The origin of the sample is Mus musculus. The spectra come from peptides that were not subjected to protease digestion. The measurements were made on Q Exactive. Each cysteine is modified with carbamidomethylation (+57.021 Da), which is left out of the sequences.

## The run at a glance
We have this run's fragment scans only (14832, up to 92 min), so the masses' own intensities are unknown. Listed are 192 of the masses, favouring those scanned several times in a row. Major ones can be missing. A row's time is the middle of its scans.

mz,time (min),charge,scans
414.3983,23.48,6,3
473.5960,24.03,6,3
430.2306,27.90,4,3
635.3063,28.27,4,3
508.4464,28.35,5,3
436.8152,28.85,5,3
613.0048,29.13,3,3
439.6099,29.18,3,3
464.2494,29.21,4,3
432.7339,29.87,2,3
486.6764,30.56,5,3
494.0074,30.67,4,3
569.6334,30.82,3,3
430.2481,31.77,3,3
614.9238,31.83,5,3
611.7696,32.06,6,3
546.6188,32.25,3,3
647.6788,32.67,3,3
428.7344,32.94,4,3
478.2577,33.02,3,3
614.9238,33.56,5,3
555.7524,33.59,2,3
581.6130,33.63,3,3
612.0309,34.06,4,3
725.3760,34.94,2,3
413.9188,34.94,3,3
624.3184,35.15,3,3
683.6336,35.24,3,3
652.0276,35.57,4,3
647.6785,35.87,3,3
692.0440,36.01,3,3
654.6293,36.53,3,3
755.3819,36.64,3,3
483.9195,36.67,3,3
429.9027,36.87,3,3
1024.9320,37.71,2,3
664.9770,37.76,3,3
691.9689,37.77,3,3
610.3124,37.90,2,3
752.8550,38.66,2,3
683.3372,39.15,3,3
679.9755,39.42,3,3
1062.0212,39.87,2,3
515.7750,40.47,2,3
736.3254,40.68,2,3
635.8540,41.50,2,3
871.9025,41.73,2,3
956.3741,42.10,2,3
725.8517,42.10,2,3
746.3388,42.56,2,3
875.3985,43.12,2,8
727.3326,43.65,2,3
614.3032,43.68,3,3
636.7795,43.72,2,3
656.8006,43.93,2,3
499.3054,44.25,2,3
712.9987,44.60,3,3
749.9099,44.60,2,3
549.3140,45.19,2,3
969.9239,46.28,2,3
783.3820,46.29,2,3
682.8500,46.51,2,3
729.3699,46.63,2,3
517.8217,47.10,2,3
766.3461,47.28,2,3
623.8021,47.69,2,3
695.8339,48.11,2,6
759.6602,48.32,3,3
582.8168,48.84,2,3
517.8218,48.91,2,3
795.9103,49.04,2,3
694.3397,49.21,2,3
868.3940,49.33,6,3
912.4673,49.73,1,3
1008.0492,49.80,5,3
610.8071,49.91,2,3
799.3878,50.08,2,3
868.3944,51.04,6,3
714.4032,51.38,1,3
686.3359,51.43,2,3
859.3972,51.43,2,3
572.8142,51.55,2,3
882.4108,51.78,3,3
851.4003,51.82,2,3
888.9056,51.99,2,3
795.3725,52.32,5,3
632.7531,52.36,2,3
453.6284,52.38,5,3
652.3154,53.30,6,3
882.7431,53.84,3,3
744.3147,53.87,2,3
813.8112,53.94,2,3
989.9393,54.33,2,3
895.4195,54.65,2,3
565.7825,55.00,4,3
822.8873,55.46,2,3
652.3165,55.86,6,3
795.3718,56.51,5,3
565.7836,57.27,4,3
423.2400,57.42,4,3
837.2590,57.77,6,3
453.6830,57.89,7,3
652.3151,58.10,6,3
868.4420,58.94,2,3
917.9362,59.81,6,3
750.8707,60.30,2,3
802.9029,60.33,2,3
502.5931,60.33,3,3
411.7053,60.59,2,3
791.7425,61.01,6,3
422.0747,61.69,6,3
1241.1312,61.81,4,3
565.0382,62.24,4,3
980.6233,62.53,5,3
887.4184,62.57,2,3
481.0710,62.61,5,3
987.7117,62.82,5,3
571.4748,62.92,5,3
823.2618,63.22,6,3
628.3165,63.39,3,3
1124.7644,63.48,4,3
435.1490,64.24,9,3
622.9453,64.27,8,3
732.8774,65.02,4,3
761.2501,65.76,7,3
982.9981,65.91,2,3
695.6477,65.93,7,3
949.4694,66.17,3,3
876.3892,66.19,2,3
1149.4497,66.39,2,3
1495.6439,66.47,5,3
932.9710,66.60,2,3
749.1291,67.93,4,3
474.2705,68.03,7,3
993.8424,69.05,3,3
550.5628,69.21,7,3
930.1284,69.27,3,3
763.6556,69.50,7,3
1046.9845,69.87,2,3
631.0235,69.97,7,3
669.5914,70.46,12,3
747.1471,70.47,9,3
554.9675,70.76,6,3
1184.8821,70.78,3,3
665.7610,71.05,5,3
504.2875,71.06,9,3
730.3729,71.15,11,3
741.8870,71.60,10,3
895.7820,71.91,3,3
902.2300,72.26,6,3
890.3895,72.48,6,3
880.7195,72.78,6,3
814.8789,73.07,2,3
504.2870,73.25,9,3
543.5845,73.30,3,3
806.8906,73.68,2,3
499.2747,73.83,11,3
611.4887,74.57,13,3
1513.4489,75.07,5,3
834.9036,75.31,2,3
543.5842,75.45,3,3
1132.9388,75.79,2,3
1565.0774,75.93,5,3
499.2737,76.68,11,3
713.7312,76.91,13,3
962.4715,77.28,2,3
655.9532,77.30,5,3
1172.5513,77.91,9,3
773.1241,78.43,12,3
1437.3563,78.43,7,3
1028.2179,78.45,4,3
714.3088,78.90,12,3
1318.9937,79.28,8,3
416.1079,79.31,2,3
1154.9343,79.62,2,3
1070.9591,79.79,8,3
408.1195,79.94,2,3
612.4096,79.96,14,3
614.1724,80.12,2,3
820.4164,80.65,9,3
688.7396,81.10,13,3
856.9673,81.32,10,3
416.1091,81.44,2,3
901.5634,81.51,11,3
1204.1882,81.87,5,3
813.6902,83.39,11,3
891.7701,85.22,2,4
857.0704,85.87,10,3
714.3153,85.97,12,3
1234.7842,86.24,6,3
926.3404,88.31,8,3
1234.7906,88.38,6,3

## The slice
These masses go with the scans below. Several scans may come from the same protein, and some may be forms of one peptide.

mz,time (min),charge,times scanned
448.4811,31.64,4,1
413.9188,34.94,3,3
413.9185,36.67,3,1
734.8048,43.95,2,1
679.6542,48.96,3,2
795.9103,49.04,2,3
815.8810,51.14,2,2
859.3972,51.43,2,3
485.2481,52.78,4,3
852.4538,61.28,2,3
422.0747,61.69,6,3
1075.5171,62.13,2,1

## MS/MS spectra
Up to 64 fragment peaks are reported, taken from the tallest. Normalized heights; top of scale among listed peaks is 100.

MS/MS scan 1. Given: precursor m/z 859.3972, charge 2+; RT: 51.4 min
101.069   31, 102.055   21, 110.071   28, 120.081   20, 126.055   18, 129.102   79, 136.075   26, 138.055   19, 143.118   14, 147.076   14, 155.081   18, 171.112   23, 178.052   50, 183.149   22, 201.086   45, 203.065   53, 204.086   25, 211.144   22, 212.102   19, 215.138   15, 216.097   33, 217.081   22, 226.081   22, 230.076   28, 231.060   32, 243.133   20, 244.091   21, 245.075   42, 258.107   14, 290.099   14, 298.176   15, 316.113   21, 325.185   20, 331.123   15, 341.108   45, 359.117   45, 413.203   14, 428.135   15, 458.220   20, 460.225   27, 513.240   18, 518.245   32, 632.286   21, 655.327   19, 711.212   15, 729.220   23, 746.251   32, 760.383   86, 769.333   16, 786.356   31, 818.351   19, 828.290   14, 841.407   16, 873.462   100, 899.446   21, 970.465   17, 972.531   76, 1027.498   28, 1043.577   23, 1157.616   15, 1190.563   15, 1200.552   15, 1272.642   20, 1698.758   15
Sequence: DDSQDNAVLKGGPLSDS (confidence 95%)
Labelled peaks:
y5+ 518.245
y7+ 632.286
y8+ 760.383
y9+ 873.462
y10+ 972.531
y11+ 1043.577
y12+ 1157.616
y13+ 1272.642
b2+ 231.060
b7+ 746.251
b12+ 1200.552
b4-H2O+ 428.135
b7-NH3+ 729.220
b8-NH3+ 828.290
a2+ 203.065
a3+ 290.099
int. GGP 212.102
int. PLS 298.176
int. GGPL 325.185
int. DSQ 331.123
int. PLSD 413.203

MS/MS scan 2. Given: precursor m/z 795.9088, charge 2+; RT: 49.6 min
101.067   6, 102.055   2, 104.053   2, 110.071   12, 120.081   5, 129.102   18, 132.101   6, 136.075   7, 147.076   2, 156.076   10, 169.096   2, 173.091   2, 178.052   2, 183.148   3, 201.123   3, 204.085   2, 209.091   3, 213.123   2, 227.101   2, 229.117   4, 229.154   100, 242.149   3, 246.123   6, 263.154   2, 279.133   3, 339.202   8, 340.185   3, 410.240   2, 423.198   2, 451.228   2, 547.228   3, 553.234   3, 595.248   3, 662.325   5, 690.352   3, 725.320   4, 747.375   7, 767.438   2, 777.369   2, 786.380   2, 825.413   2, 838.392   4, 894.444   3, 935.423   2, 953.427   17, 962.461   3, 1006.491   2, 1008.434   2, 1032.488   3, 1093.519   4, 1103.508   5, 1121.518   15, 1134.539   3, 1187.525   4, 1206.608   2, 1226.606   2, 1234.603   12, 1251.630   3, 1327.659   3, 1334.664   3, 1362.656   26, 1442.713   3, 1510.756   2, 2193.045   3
Sequence: IDTATAQHDPALQPL (confidence 99%)
Labelled peaks:
y1+ 132.101
y2+ 229.154
b2+ 229.117
b9+ 953.427
b11+ 1121.518
b12+ 1234.603
b13+ 1362.656
y3-H2O+ 339.202
y3-NH3+ 340.185
b9-H2O+ 935.423
b11-H2O+ 1103.508
a2+ 201.123
a11+ 1093.519
a12+ 1206.608
a13+ 1334.664
int. PA 169.096
int. TA 173.091
int. LQ 242.149
int. PALQ 410.240
immonium H 110.071

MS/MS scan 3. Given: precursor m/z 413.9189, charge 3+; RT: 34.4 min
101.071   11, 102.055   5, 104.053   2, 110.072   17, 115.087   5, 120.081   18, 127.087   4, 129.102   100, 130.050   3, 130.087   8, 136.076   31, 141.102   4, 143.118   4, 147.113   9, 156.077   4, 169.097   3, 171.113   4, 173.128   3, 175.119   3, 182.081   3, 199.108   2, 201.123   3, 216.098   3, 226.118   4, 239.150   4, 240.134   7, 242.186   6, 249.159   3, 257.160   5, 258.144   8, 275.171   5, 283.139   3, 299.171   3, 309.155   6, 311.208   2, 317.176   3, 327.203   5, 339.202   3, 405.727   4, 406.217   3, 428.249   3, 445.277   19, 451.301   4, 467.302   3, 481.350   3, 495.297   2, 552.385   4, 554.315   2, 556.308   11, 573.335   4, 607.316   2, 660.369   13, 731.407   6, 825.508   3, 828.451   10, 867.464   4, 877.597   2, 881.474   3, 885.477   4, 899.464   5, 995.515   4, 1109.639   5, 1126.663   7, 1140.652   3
Sequence: LKIGPASQGLQK (confidence 99%)
Labelled peaks:
y1+ 147.113
y2+ 275.171
y4+ 445.277
y5+ 573.335
y6+ 660.369
y7+ 731.407
y8+ 828.451
y9+ 885.477
y11+ 1126.663
b2+ 242.186
y1-H2O+ 129.102
y1-NH3+ 130.087
y2-H2O+ 257.160
y2-NH3+ 258.144
y4-NH3+ 428.249
y5-NH3+ 556.308
y8-H2O++ 405.727
y8-NH3++ 406.217
y9-H2O+ 867.464
y11-NH3+ 1109.639
int. GPA 226.118
int. QGL 299.171
int. IGPA 339.202
immonium Q 101.071

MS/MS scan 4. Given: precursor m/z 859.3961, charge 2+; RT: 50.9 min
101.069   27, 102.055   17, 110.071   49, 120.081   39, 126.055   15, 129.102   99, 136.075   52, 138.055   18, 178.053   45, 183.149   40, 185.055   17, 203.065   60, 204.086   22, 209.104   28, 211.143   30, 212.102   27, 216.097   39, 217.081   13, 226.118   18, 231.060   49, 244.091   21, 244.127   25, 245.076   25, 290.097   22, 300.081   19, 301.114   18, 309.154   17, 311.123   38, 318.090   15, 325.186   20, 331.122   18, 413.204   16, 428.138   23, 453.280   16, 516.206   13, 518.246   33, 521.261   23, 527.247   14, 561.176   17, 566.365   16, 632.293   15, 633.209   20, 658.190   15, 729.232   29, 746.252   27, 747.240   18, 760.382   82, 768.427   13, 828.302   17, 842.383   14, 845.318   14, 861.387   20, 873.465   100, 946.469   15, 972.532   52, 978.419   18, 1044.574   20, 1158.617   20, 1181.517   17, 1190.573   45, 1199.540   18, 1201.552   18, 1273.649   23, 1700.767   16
The same precursor as scan 1. Recurring here: that scan's b2+, b7+, y5+, y7+, y8+, y9+ and y10+.
Sequence: DDSQDNAVLKGGPLSDS (confidence 99%)
Labelled peaks:
y5+ 518.246
y7+ 632.293
y8+ 760.382
y9+ 873.465
y10+ 972.532
b2+ 231.060
b3+ 318.090
b5+ 561.176
b7+ 746.252
b8+ 845.318
b3-H2O+ 300.081
b4-H2O+ 428.138
b6-NH3+ 658.190
b7-NH3+ 729.232
b8-NH3+ 828.302
a2+ 203.065
a3+ 290.097
int. GGP 212.102
int. DNA 301.114
int. GGPL 325.186
int. DSQ 331.122
int. PLSD 413.204

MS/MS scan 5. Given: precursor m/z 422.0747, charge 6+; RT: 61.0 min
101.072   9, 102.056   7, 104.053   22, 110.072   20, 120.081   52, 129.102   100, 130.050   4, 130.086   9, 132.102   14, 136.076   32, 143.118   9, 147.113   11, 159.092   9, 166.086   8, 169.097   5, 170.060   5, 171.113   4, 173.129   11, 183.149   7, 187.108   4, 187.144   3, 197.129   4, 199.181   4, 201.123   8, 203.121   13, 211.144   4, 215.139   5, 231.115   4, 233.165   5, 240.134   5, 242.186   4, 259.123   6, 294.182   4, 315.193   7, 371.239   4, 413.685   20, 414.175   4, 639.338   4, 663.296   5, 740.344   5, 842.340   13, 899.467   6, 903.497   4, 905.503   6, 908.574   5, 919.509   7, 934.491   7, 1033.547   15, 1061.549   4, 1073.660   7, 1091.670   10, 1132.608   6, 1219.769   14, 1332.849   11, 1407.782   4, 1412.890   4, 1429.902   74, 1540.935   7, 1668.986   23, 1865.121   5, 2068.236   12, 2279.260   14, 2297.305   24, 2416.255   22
Sequence: MVDNWRPAQPLKNRKIKASFK (confidence 90%)
Labelled peaks:
y1+ 147.113
y2+ 294.182
y9+ 1091.670
y10+ 1219.769
y11+ 1332.849
y12+ 1429.902
y17+ 2068.236
y19+ 2297.305
b2+ 231.115
y1-H2O+ 129.102
y1-NH3+ 130.086
y9-H2O+ 1073.660
y13-NH3+ 1540.935
y16-NH3+ 1865.121
a2+ 203.121
int. PA 169.097
int. PL-CO 183.149
int. PL 211.144
int. LK 242.186
immonium Q 101.072
immonium M 104.053
immonium F 120.081
immonium W 159.092

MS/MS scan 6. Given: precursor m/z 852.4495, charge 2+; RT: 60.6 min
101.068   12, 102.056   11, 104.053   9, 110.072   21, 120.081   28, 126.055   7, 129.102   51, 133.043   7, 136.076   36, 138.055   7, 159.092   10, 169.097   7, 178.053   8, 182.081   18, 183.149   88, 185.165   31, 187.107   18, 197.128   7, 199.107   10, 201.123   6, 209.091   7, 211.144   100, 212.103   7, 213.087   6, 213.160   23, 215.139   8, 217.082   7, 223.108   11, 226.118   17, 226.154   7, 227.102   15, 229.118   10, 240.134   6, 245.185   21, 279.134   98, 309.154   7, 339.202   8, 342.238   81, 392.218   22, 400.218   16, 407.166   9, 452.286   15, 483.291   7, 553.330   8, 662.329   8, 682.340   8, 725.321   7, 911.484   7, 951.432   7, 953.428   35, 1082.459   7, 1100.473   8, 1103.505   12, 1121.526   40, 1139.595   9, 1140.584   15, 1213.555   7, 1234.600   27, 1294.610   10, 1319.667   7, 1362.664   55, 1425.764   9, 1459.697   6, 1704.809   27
Against scan 2, this peptide measures about 113.08 Da heavier. Recurring here: scan 2's b2+, b9+, b11+, b12+ and b13+. Shifted by that mass: that scan's y1+ to 245.185 (y2+ here), y2+ to 342.238 (y3+ here).
Sequence: IDTATAQHDPALQPLL (confidence 90%)
Labelled peaks:
y2+ 245.185
y3+ 342.238
b2+ 229.118
b9+ 953.428
b11+ 1121.526
b12+ 1234.600
b13+ 1362.664
b14+ 1459.697
y4-H2O+ 452.286
b11-H2O+ 1103.505
a2+ 201.123
int. LQP 339.202
immonium H 110.072

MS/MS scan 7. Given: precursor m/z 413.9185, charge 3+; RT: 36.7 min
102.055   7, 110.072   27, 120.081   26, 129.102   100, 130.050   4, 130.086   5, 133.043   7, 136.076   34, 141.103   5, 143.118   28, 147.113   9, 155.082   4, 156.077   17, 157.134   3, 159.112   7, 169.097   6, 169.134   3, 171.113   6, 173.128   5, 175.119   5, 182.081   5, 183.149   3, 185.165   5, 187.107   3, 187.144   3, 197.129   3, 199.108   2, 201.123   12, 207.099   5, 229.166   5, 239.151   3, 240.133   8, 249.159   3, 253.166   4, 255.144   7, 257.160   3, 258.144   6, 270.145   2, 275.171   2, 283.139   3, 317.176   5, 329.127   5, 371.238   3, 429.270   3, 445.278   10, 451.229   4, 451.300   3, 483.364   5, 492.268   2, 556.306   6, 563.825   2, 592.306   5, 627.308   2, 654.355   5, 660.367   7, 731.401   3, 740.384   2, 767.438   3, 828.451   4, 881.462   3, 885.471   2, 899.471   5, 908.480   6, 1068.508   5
The same precursor as scan 3, but 2 min later. Recurring here: that scan's y1+, y2+, y4+, y6+, y7+, y8+ and y9+.
Sequence: LKIGPASQGLQK (confidence 90%)
Labelled peaks:
y1+ 147.113
y2+ 275.171
y4+ 445.278
y6+ 660.367
y7+ 731.401
y8+ 828.451
y9+ 885.471
y11++ 563.825
y1-H2O+ 129.102
y1-NH3+ 130.086
y2-H2O+ 257.160
y2-NH3+ 258.144
y5-NH3+ 556.306
b3-H2O++ 169.134

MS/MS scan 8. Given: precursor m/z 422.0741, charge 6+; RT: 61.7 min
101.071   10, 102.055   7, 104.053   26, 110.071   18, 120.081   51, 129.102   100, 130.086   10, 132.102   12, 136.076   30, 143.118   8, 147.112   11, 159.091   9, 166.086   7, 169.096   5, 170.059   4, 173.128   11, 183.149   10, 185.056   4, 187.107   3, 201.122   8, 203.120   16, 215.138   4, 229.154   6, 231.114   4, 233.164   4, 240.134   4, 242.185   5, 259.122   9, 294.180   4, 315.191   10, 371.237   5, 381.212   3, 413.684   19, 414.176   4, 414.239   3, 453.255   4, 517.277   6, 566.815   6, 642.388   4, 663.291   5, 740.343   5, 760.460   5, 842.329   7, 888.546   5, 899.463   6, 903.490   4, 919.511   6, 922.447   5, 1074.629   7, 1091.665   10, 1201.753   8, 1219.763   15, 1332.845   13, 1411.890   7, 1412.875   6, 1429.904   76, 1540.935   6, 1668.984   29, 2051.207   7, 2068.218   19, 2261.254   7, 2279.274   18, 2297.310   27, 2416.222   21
The same precursor as scan 5. The peaks in common include that scan's y1+, y2+, y9+, y10+, y11+, y12+, y17+ and y19+.
Sequence: MVDNWRPAQPLKNRKIKASFK (confidence 90%)
Labelled peaks:
y1+ 147.112
y2+ 294.180
y3+ 381.212
y9+ 1091.665
y10+ 1219.763
y11+ 1332.845
y12+ 1429.904
y17+ 2068.218
y19+ 2297.310
b2+ 231.114
y1-H2O+ 129.102
y1-NH3+ 130.086
y9-NH3+ 1074.629
y10-H2O+ 1201.753
y12-H2O+ 1411.890
y12-NH3+ 1412.875
y13-NH3+ 1540.935
y17-NH3+ 2051.207
y19-H2O+ 2279.274
a2+ 203.120
int. PA 169.096
int. LK 242.185
int. RPAQ 453.255
immonium Q 101.071
immonium M 104.053
immonium F 120.081
immonium W 159.091

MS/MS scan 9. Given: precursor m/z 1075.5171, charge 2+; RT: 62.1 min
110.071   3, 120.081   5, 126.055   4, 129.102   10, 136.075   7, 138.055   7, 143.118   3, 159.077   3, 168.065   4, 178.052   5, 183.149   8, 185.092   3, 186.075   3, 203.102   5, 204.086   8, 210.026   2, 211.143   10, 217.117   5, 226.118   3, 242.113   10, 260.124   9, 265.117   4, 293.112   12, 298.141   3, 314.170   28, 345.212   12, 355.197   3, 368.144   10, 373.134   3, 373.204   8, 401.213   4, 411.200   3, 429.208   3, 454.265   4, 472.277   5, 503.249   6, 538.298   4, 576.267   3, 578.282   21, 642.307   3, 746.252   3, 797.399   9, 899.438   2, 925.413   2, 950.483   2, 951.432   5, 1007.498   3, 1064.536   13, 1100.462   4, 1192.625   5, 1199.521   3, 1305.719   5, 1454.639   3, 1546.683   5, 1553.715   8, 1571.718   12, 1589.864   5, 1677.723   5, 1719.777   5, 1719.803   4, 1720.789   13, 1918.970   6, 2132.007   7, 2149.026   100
Against scan 1, this peptide measures about 432.24 Da heavier. Shared peaks include scan 1's b7+. Shifted by that mass: that scan's y5+ to 950.483 (y8+ here), y7+ to 1064.536 (y10+ here), y8+ to 1192.625 (y11+ here), y9+ to 1305.719 (y12+ here), y12+ to 1589.864 (y15+ here).
Sequence: DDSQDNAVLKGGPLSDSYRL (confidence 90%)
Labelled peaks:
y4+ 538.298
y8+ 950.483
y9+ 1007.498
y10+ 1064.536
y11+ 1192.625
y12+ 1305.719
y15+ 1589.864
b7+ 746.252
immonium Y 136.075

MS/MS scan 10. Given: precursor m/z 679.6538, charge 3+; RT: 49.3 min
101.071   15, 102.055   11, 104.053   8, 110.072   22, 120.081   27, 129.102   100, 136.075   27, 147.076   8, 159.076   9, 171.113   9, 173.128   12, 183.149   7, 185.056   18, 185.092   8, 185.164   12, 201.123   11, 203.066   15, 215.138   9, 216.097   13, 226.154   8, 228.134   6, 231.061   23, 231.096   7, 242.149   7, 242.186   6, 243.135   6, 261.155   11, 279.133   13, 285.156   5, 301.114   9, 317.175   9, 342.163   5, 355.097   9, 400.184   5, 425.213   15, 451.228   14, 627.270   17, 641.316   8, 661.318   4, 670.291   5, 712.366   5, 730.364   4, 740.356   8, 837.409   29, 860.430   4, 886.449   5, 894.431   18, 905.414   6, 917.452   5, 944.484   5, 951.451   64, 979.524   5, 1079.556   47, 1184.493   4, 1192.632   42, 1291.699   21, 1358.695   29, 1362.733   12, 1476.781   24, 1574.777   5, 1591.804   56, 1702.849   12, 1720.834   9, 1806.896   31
Compared with scan 9, this peptide measures about 113.08 Da lighter. Moved by the same mass: that scan's y4+ to 425.213 (y3+ here), y8+ to 837.409 (y7+ here), y9+ to 894.431 (y8+ here), y10+ to 951.451 (y9+ here), y11+ to 1079.556 (y10+ here).
Sequence: DDSQDNAVLKGGPLSDSYR (confidence 99%)
Labelled peaks:
y3+ 425.213
y5+ 627.270
y6+ 740.356
y7+ 837.409
y8+ 894.431
y9+ 951.451
y10+ 1079.556
y11+ 1192.632
y12+ 1291.699
y13+ 1362.733
y14+ 1476.781
y15+ 1591.804
y16++ 860.430
y17+ 1806.896
y18+++ 641.316
b2+ 231.061
y15-NH3+ 1574.777
y16-NH3+ 1702.849
a2+ 203.066
int. AV 171.113
int. LS-CO 173.128
int. LS 201.123
int. SQ 216.097
int. LK 242.186
int. NAV 285.156
int. DNA 301.114
int. DNAV 400.184
immonium Q 101.071
immonium Y 136.075

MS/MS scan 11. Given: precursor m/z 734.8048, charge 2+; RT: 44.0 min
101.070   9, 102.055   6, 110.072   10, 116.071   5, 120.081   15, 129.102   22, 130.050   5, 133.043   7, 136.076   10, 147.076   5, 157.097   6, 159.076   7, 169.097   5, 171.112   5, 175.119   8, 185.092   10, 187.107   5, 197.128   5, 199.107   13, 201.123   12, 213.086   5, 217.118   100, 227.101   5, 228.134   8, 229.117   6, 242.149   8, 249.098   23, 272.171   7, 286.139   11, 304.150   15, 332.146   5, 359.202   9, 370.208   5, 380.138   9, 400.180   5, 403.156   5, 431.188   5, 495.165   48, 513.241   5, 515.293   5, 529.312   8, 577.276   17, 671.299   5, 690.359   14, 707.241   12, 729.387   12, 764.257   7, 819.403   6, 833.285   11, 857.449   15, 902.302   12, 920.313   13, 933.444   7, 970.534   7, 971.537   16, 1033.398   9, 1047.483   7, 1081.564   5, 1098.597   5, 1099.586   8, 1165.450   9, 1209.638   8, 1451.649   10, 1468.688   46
Sequence: [Gln->pyro-Glu]-QHMDPDGSSINSPT (confidence 99%)
Labelled peaks:
y2+ 217.118
y3+ 304.150
b2+ 249.098
b3+ 380.138
b4+ 495.165
b6+ 707.241
b7+ 764.257
b11+ 1165.450
y1-H2O+ 102.055
y2-H2O+ 199.107
y3-H2O+ 286.139
y4-H2O+ 400.180
b8-H2O+ 833.285
b9-H2O+ 920.313
b10-H2O+ 1033.398
int. SP-CO 157.097
int. SP 185.092
int. SI 201.123
int. DP 213.086
int. IN 228.134
immonium Q 101.070
immonium H 110.072

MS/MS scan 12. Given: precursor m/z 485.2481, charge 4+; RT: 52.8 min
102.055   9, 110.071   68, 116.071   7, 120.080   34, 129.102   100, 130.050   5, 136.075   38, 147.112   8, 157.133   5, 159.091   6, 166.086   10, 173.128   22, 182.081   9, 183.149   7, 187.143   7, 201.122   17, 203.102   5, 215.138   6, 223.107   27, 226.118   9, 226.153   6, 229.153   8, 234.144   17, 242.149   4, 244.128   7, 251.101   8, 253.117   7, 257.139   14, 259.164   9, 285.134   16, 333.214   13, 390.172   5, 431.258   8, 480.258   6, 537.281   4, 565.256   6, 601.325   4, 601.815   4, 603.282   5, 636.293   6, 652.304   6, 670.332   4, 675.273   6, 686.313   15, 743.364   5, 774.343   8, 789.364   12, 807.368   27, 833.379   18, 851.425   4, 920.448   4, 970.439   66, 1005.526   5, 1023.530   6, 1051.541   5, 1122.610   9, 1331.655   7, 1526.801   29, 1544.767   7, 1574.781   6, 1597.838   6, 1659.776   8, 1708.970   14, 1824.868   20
Sequence: ISYDKAASKSIVNNGHSF (confidence 99%)
Labelled peaks:
y1+ 166.086
y2+ 253.117
y3+ 390.172
y6+ 675.273
y7+ 774.343
y13+ 1331.655
y15+ 1574.781
y17+ 1824.868
b2+ 201.122
b10+ 1051.541
a2+ 173.128
immonium H 110.071
immonium F 120.080
immonium Y 136.075

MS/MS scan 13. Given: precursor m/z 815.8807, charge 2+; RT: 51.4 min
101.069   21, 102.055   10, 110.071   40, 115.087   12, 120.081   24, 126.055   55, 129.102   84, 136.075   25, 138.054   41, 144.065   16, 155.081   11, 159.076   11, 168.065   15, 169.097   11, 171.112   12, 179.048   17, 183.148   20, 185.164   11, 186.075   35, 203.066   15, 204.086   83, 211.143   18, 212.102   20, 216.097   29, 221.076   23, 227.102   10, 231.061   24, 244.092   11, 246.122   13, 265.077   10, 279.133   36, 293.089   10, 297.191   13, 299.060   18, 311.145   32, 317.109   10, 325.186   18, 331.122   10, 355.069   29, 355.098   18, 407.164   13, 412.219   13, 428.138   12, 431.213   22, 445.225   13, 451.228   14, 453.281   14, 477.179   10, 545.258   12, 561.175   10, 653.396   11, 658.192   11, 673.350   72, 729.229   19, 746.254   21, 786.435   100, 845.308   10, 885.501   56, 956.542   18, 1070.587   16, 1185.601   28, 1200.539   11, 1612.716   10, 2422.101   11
Compared with scan 4, this peptide measures about 87.03 Da lighter. The peaks in common include that scan's b2+, b5+ and b7+. Shifted by that mass: that scan's y5+ to 431.213 (y4+ here), y7+ to 545.258 (y6+ here), y8+ to 673.350 (y7+ here), y9+ to 786.435 (y8+ here), y10+ to 885.501 (y9+ here).
Sequence: DDSQDNAVLKGGPLSD (confidence 99%)
Labelled peaks:
y2+ 221.076
y4+ 431.213
y6+ 545.258
y7+ 673.350
y8+ 786.435
y9+ 885.501
y10+ 956.542
y11+ 1070.587
y12+ 1185.601
b2+ 231.061
b5+ 561.175
b7+ 746.254
b12+ 1200.539
b4-H2O+ 428.138
b6-NH3+ 658.192
b7-NH3+ 729.229
a2+ 203.066
int. GGP 212.102
int. GGPL 325.186
int. DSQ 331.122

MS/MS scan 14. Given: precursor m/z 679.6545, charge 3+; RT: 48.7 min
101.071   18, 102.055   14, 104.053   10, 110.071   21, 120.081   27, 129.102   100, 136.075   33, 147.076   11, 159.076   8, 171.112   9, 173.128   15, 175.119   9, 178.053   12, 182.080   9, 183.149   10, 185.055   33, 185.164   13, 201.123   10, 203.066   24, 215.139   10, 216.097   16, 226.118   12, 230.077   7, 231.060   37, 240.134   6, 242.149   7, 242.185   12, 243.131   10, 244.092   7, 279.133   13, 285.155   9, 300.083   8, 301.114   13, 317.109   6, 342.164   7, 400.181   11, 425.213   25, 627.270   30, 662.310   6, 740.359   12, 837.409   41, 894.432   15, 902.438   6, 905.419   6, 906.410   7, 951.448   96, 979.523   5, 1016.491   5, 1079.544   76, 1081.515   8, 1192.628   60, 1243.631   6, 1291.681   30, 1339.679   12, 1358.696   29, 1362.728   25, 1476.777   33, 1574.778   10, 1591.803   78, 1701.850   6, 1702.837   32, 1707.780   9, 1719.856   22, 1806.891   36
The same precursor as scan 10. The peaks in common include that scan's y8+, y9+, y10+, y11+, y13+, y14+, y15+ and y17+.
Sequence: DDSQDNAVLKGGPLSDSYR (confidence 99%)
Labelled peaks:
y1+ 175.119
y3+ 425.213
y5+ 627.270
y6+ 740.359
y7+ 837.409
y8+ 894.432
y9+ 951.448
y10+ 1079.544
y11+ 1192.628
y13+ 1362.728
y14+ 1476.777
y15+ 1591.803
y16+ 1719.856
y17+ 1806.891
b2+ 231.060
y15-NH3+ 1574.778
y16-H2O+ 1701.850
y16-NH3+ 1702.837
b3-H2O+ 300.083
a2+ 203.066
int. AV 171.112
int. LS-CO 173.128
int. LS 201.123
int. SQ 216.097
int. DN 230.077
int. LK 242.185
int. QD 244.092
int. NAV 285.155
int. DNA 301.114
int. DNAV 400.181
immonium Q 101.071
immonium Y 136.075

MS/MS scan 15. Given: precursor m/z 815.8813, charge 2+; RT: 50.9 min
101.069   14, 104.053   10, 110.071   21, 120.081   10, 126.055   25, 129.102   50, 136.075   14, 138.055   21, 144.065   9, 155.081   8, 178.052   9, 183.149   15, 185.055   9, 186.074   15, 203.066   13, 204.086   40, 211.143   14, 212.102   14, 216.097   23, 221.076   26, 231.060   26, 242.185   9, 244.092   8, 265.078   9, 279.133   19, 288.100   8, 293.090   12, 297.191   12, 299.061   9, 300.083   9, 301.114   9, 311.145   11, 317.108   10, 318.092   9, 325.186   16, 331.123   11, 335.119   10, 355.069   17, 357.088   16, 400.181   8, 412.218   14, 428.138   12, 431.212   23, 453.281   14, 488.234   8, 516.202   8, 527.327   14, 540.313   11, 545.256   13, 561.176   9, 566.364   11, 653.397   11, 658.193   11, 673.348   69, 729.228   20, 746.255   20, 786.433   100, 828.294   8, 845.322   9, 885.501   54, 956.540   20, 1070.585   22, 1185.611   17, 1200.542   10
The same precursor as scan 13. Shared peaks include that scan's y4+, y6+, y7+, y8+, y9+, y10+, y11+ and y12+.
Sequence: DDSQDNAVLKGGPLSD (confidence 99%)
Labelled peaks:
y2+ 221.076
y4+ 431.212
y5+ 488.234
y6+ 545.256
y7+ 673.348
y8+ 786.433
y9+ 885.501
y10+ 956.540
y11+ 1070.585
y12+ 1185.611
b2+ 231.060
b3+ 318.092
b5+ 561.176
b7+ 746.255
b8+ 845.322
b12+ 1200.542
b3-H2O+ 300.083
b4-H2O+ 428.138
b6-NH3+ 658.193
b7-NH3+ 729.228
b8-NH3+ 828.294
a2+ 203.066
int. GP 155.081
int. PL-CO 183.149
int. PL 211.143
int. GGP 212.102
int. SQ 216.097
int. LK 242.185
int. QD 244.092
int. DNA 301.114
int. GGPL 325.186
int. DSQ 331.123
int. DNAV 400.181
immonium Q 101.069

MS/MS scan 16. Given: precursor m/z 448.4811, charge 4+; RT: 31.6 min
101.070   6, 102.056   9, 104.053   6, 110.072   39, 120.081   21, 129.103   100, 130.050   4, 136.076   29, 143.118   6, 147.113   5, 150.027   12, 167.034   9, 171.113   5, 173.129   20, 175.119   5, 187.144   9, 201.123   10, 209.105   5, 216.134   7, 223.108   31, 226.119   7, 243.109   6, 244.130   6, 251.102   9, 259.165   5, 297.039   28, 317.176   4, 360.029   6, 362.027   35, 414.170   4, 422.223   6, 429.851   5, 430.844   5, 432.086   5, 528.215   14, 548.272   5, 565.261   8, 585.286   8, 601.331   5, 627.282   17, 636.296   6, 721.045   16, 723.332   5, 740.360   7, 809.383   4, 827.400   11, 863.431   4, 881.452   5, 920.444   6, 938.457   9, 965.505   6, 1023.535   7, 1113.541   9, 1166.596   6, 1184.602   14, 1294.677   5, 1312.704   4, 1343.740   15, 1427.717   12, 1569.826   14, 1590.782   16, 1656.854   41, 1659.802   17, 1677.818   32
Relative to scan 12, the neutral mass is about 147.07 Da lighter. The peaks in common include scan 12's b2+. Moved by the same mass: scan 12's y3+ to 243.109 (y2+ here), y6+ to 528.215 (y5+ here), y7+ to 627.282 (y6+ here), y13+ to 1184.602 (y12+ here), y15+ to 1427.717 (y14+ here).
Sequence: ISYDKAASKSIVNNGHS (confidence 99%)
Labelled peaks:
y2+ 243.109
y4+ 414.170
y5+ 528.215
y6+ 627.282
y7+ 740.360
y8+ 827.400
y12+ 1184.602
y13+ 1312.704
y14+ 1427.717
y15+ 1590.782
y16+ 1677.818
b2+ 201.123
y7-NH3+ 723.332
y8-H2O+ 809.383
y9-NH3+ 938.457
y11-H2O++ 548.272
y12-H2O+ 1166.596
y13-H2O+ 1294.677
y16-H2O+ 1659.802
a2+ 173.129
immonium H 110.072
immonium Y 136.076

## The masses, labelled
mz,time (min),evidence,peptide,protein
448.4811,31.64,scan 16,ISYDKAASKSIVNNGHS,Ca2
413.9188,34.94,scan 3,LKIGPASQGLQK,Ca2
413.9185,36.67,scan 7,LKIGPASQGLQK,Ca2
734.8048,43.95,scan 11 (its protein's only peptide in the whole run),[Gln->pyro-Glu]-QHMDPDGSSINSPT,Rnase1 (rests on one peptide)
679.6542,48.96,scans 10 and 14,DDSQDNAVLKGGPLSDSYR,Ca2
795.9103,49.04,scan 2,IDTATAQHDPALQPL,Ca2
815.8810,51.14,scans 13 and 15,DDSQDNAVLKGGPLSD,Ca2
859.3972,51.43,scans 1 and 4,DDSQDNAVLKGGPLSDS,Ca2
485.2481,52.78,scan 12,ISYDKAASKSIVNNGHSF,Ca2
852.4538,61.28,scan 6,IDTATAQHDPALQPLL,Ca2
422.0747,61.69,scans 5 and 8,MVDNWRPAQPLKNRKIKASFK,Ca2
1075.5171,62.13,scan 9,DDSQDNAVLKGGPLSDSYRL,Ca2

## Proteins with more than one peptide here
- Scans 1, 2, 3, 4, 5, 6, 7, 8, 9, 10, 12, 13, 14, 15 and 16: 10 peptides of Carbonic anhydrase 2 (Ca2, P00920). These scans cover residues 33-66, 71-90, 147-158 and 240-260 of its 260 residues.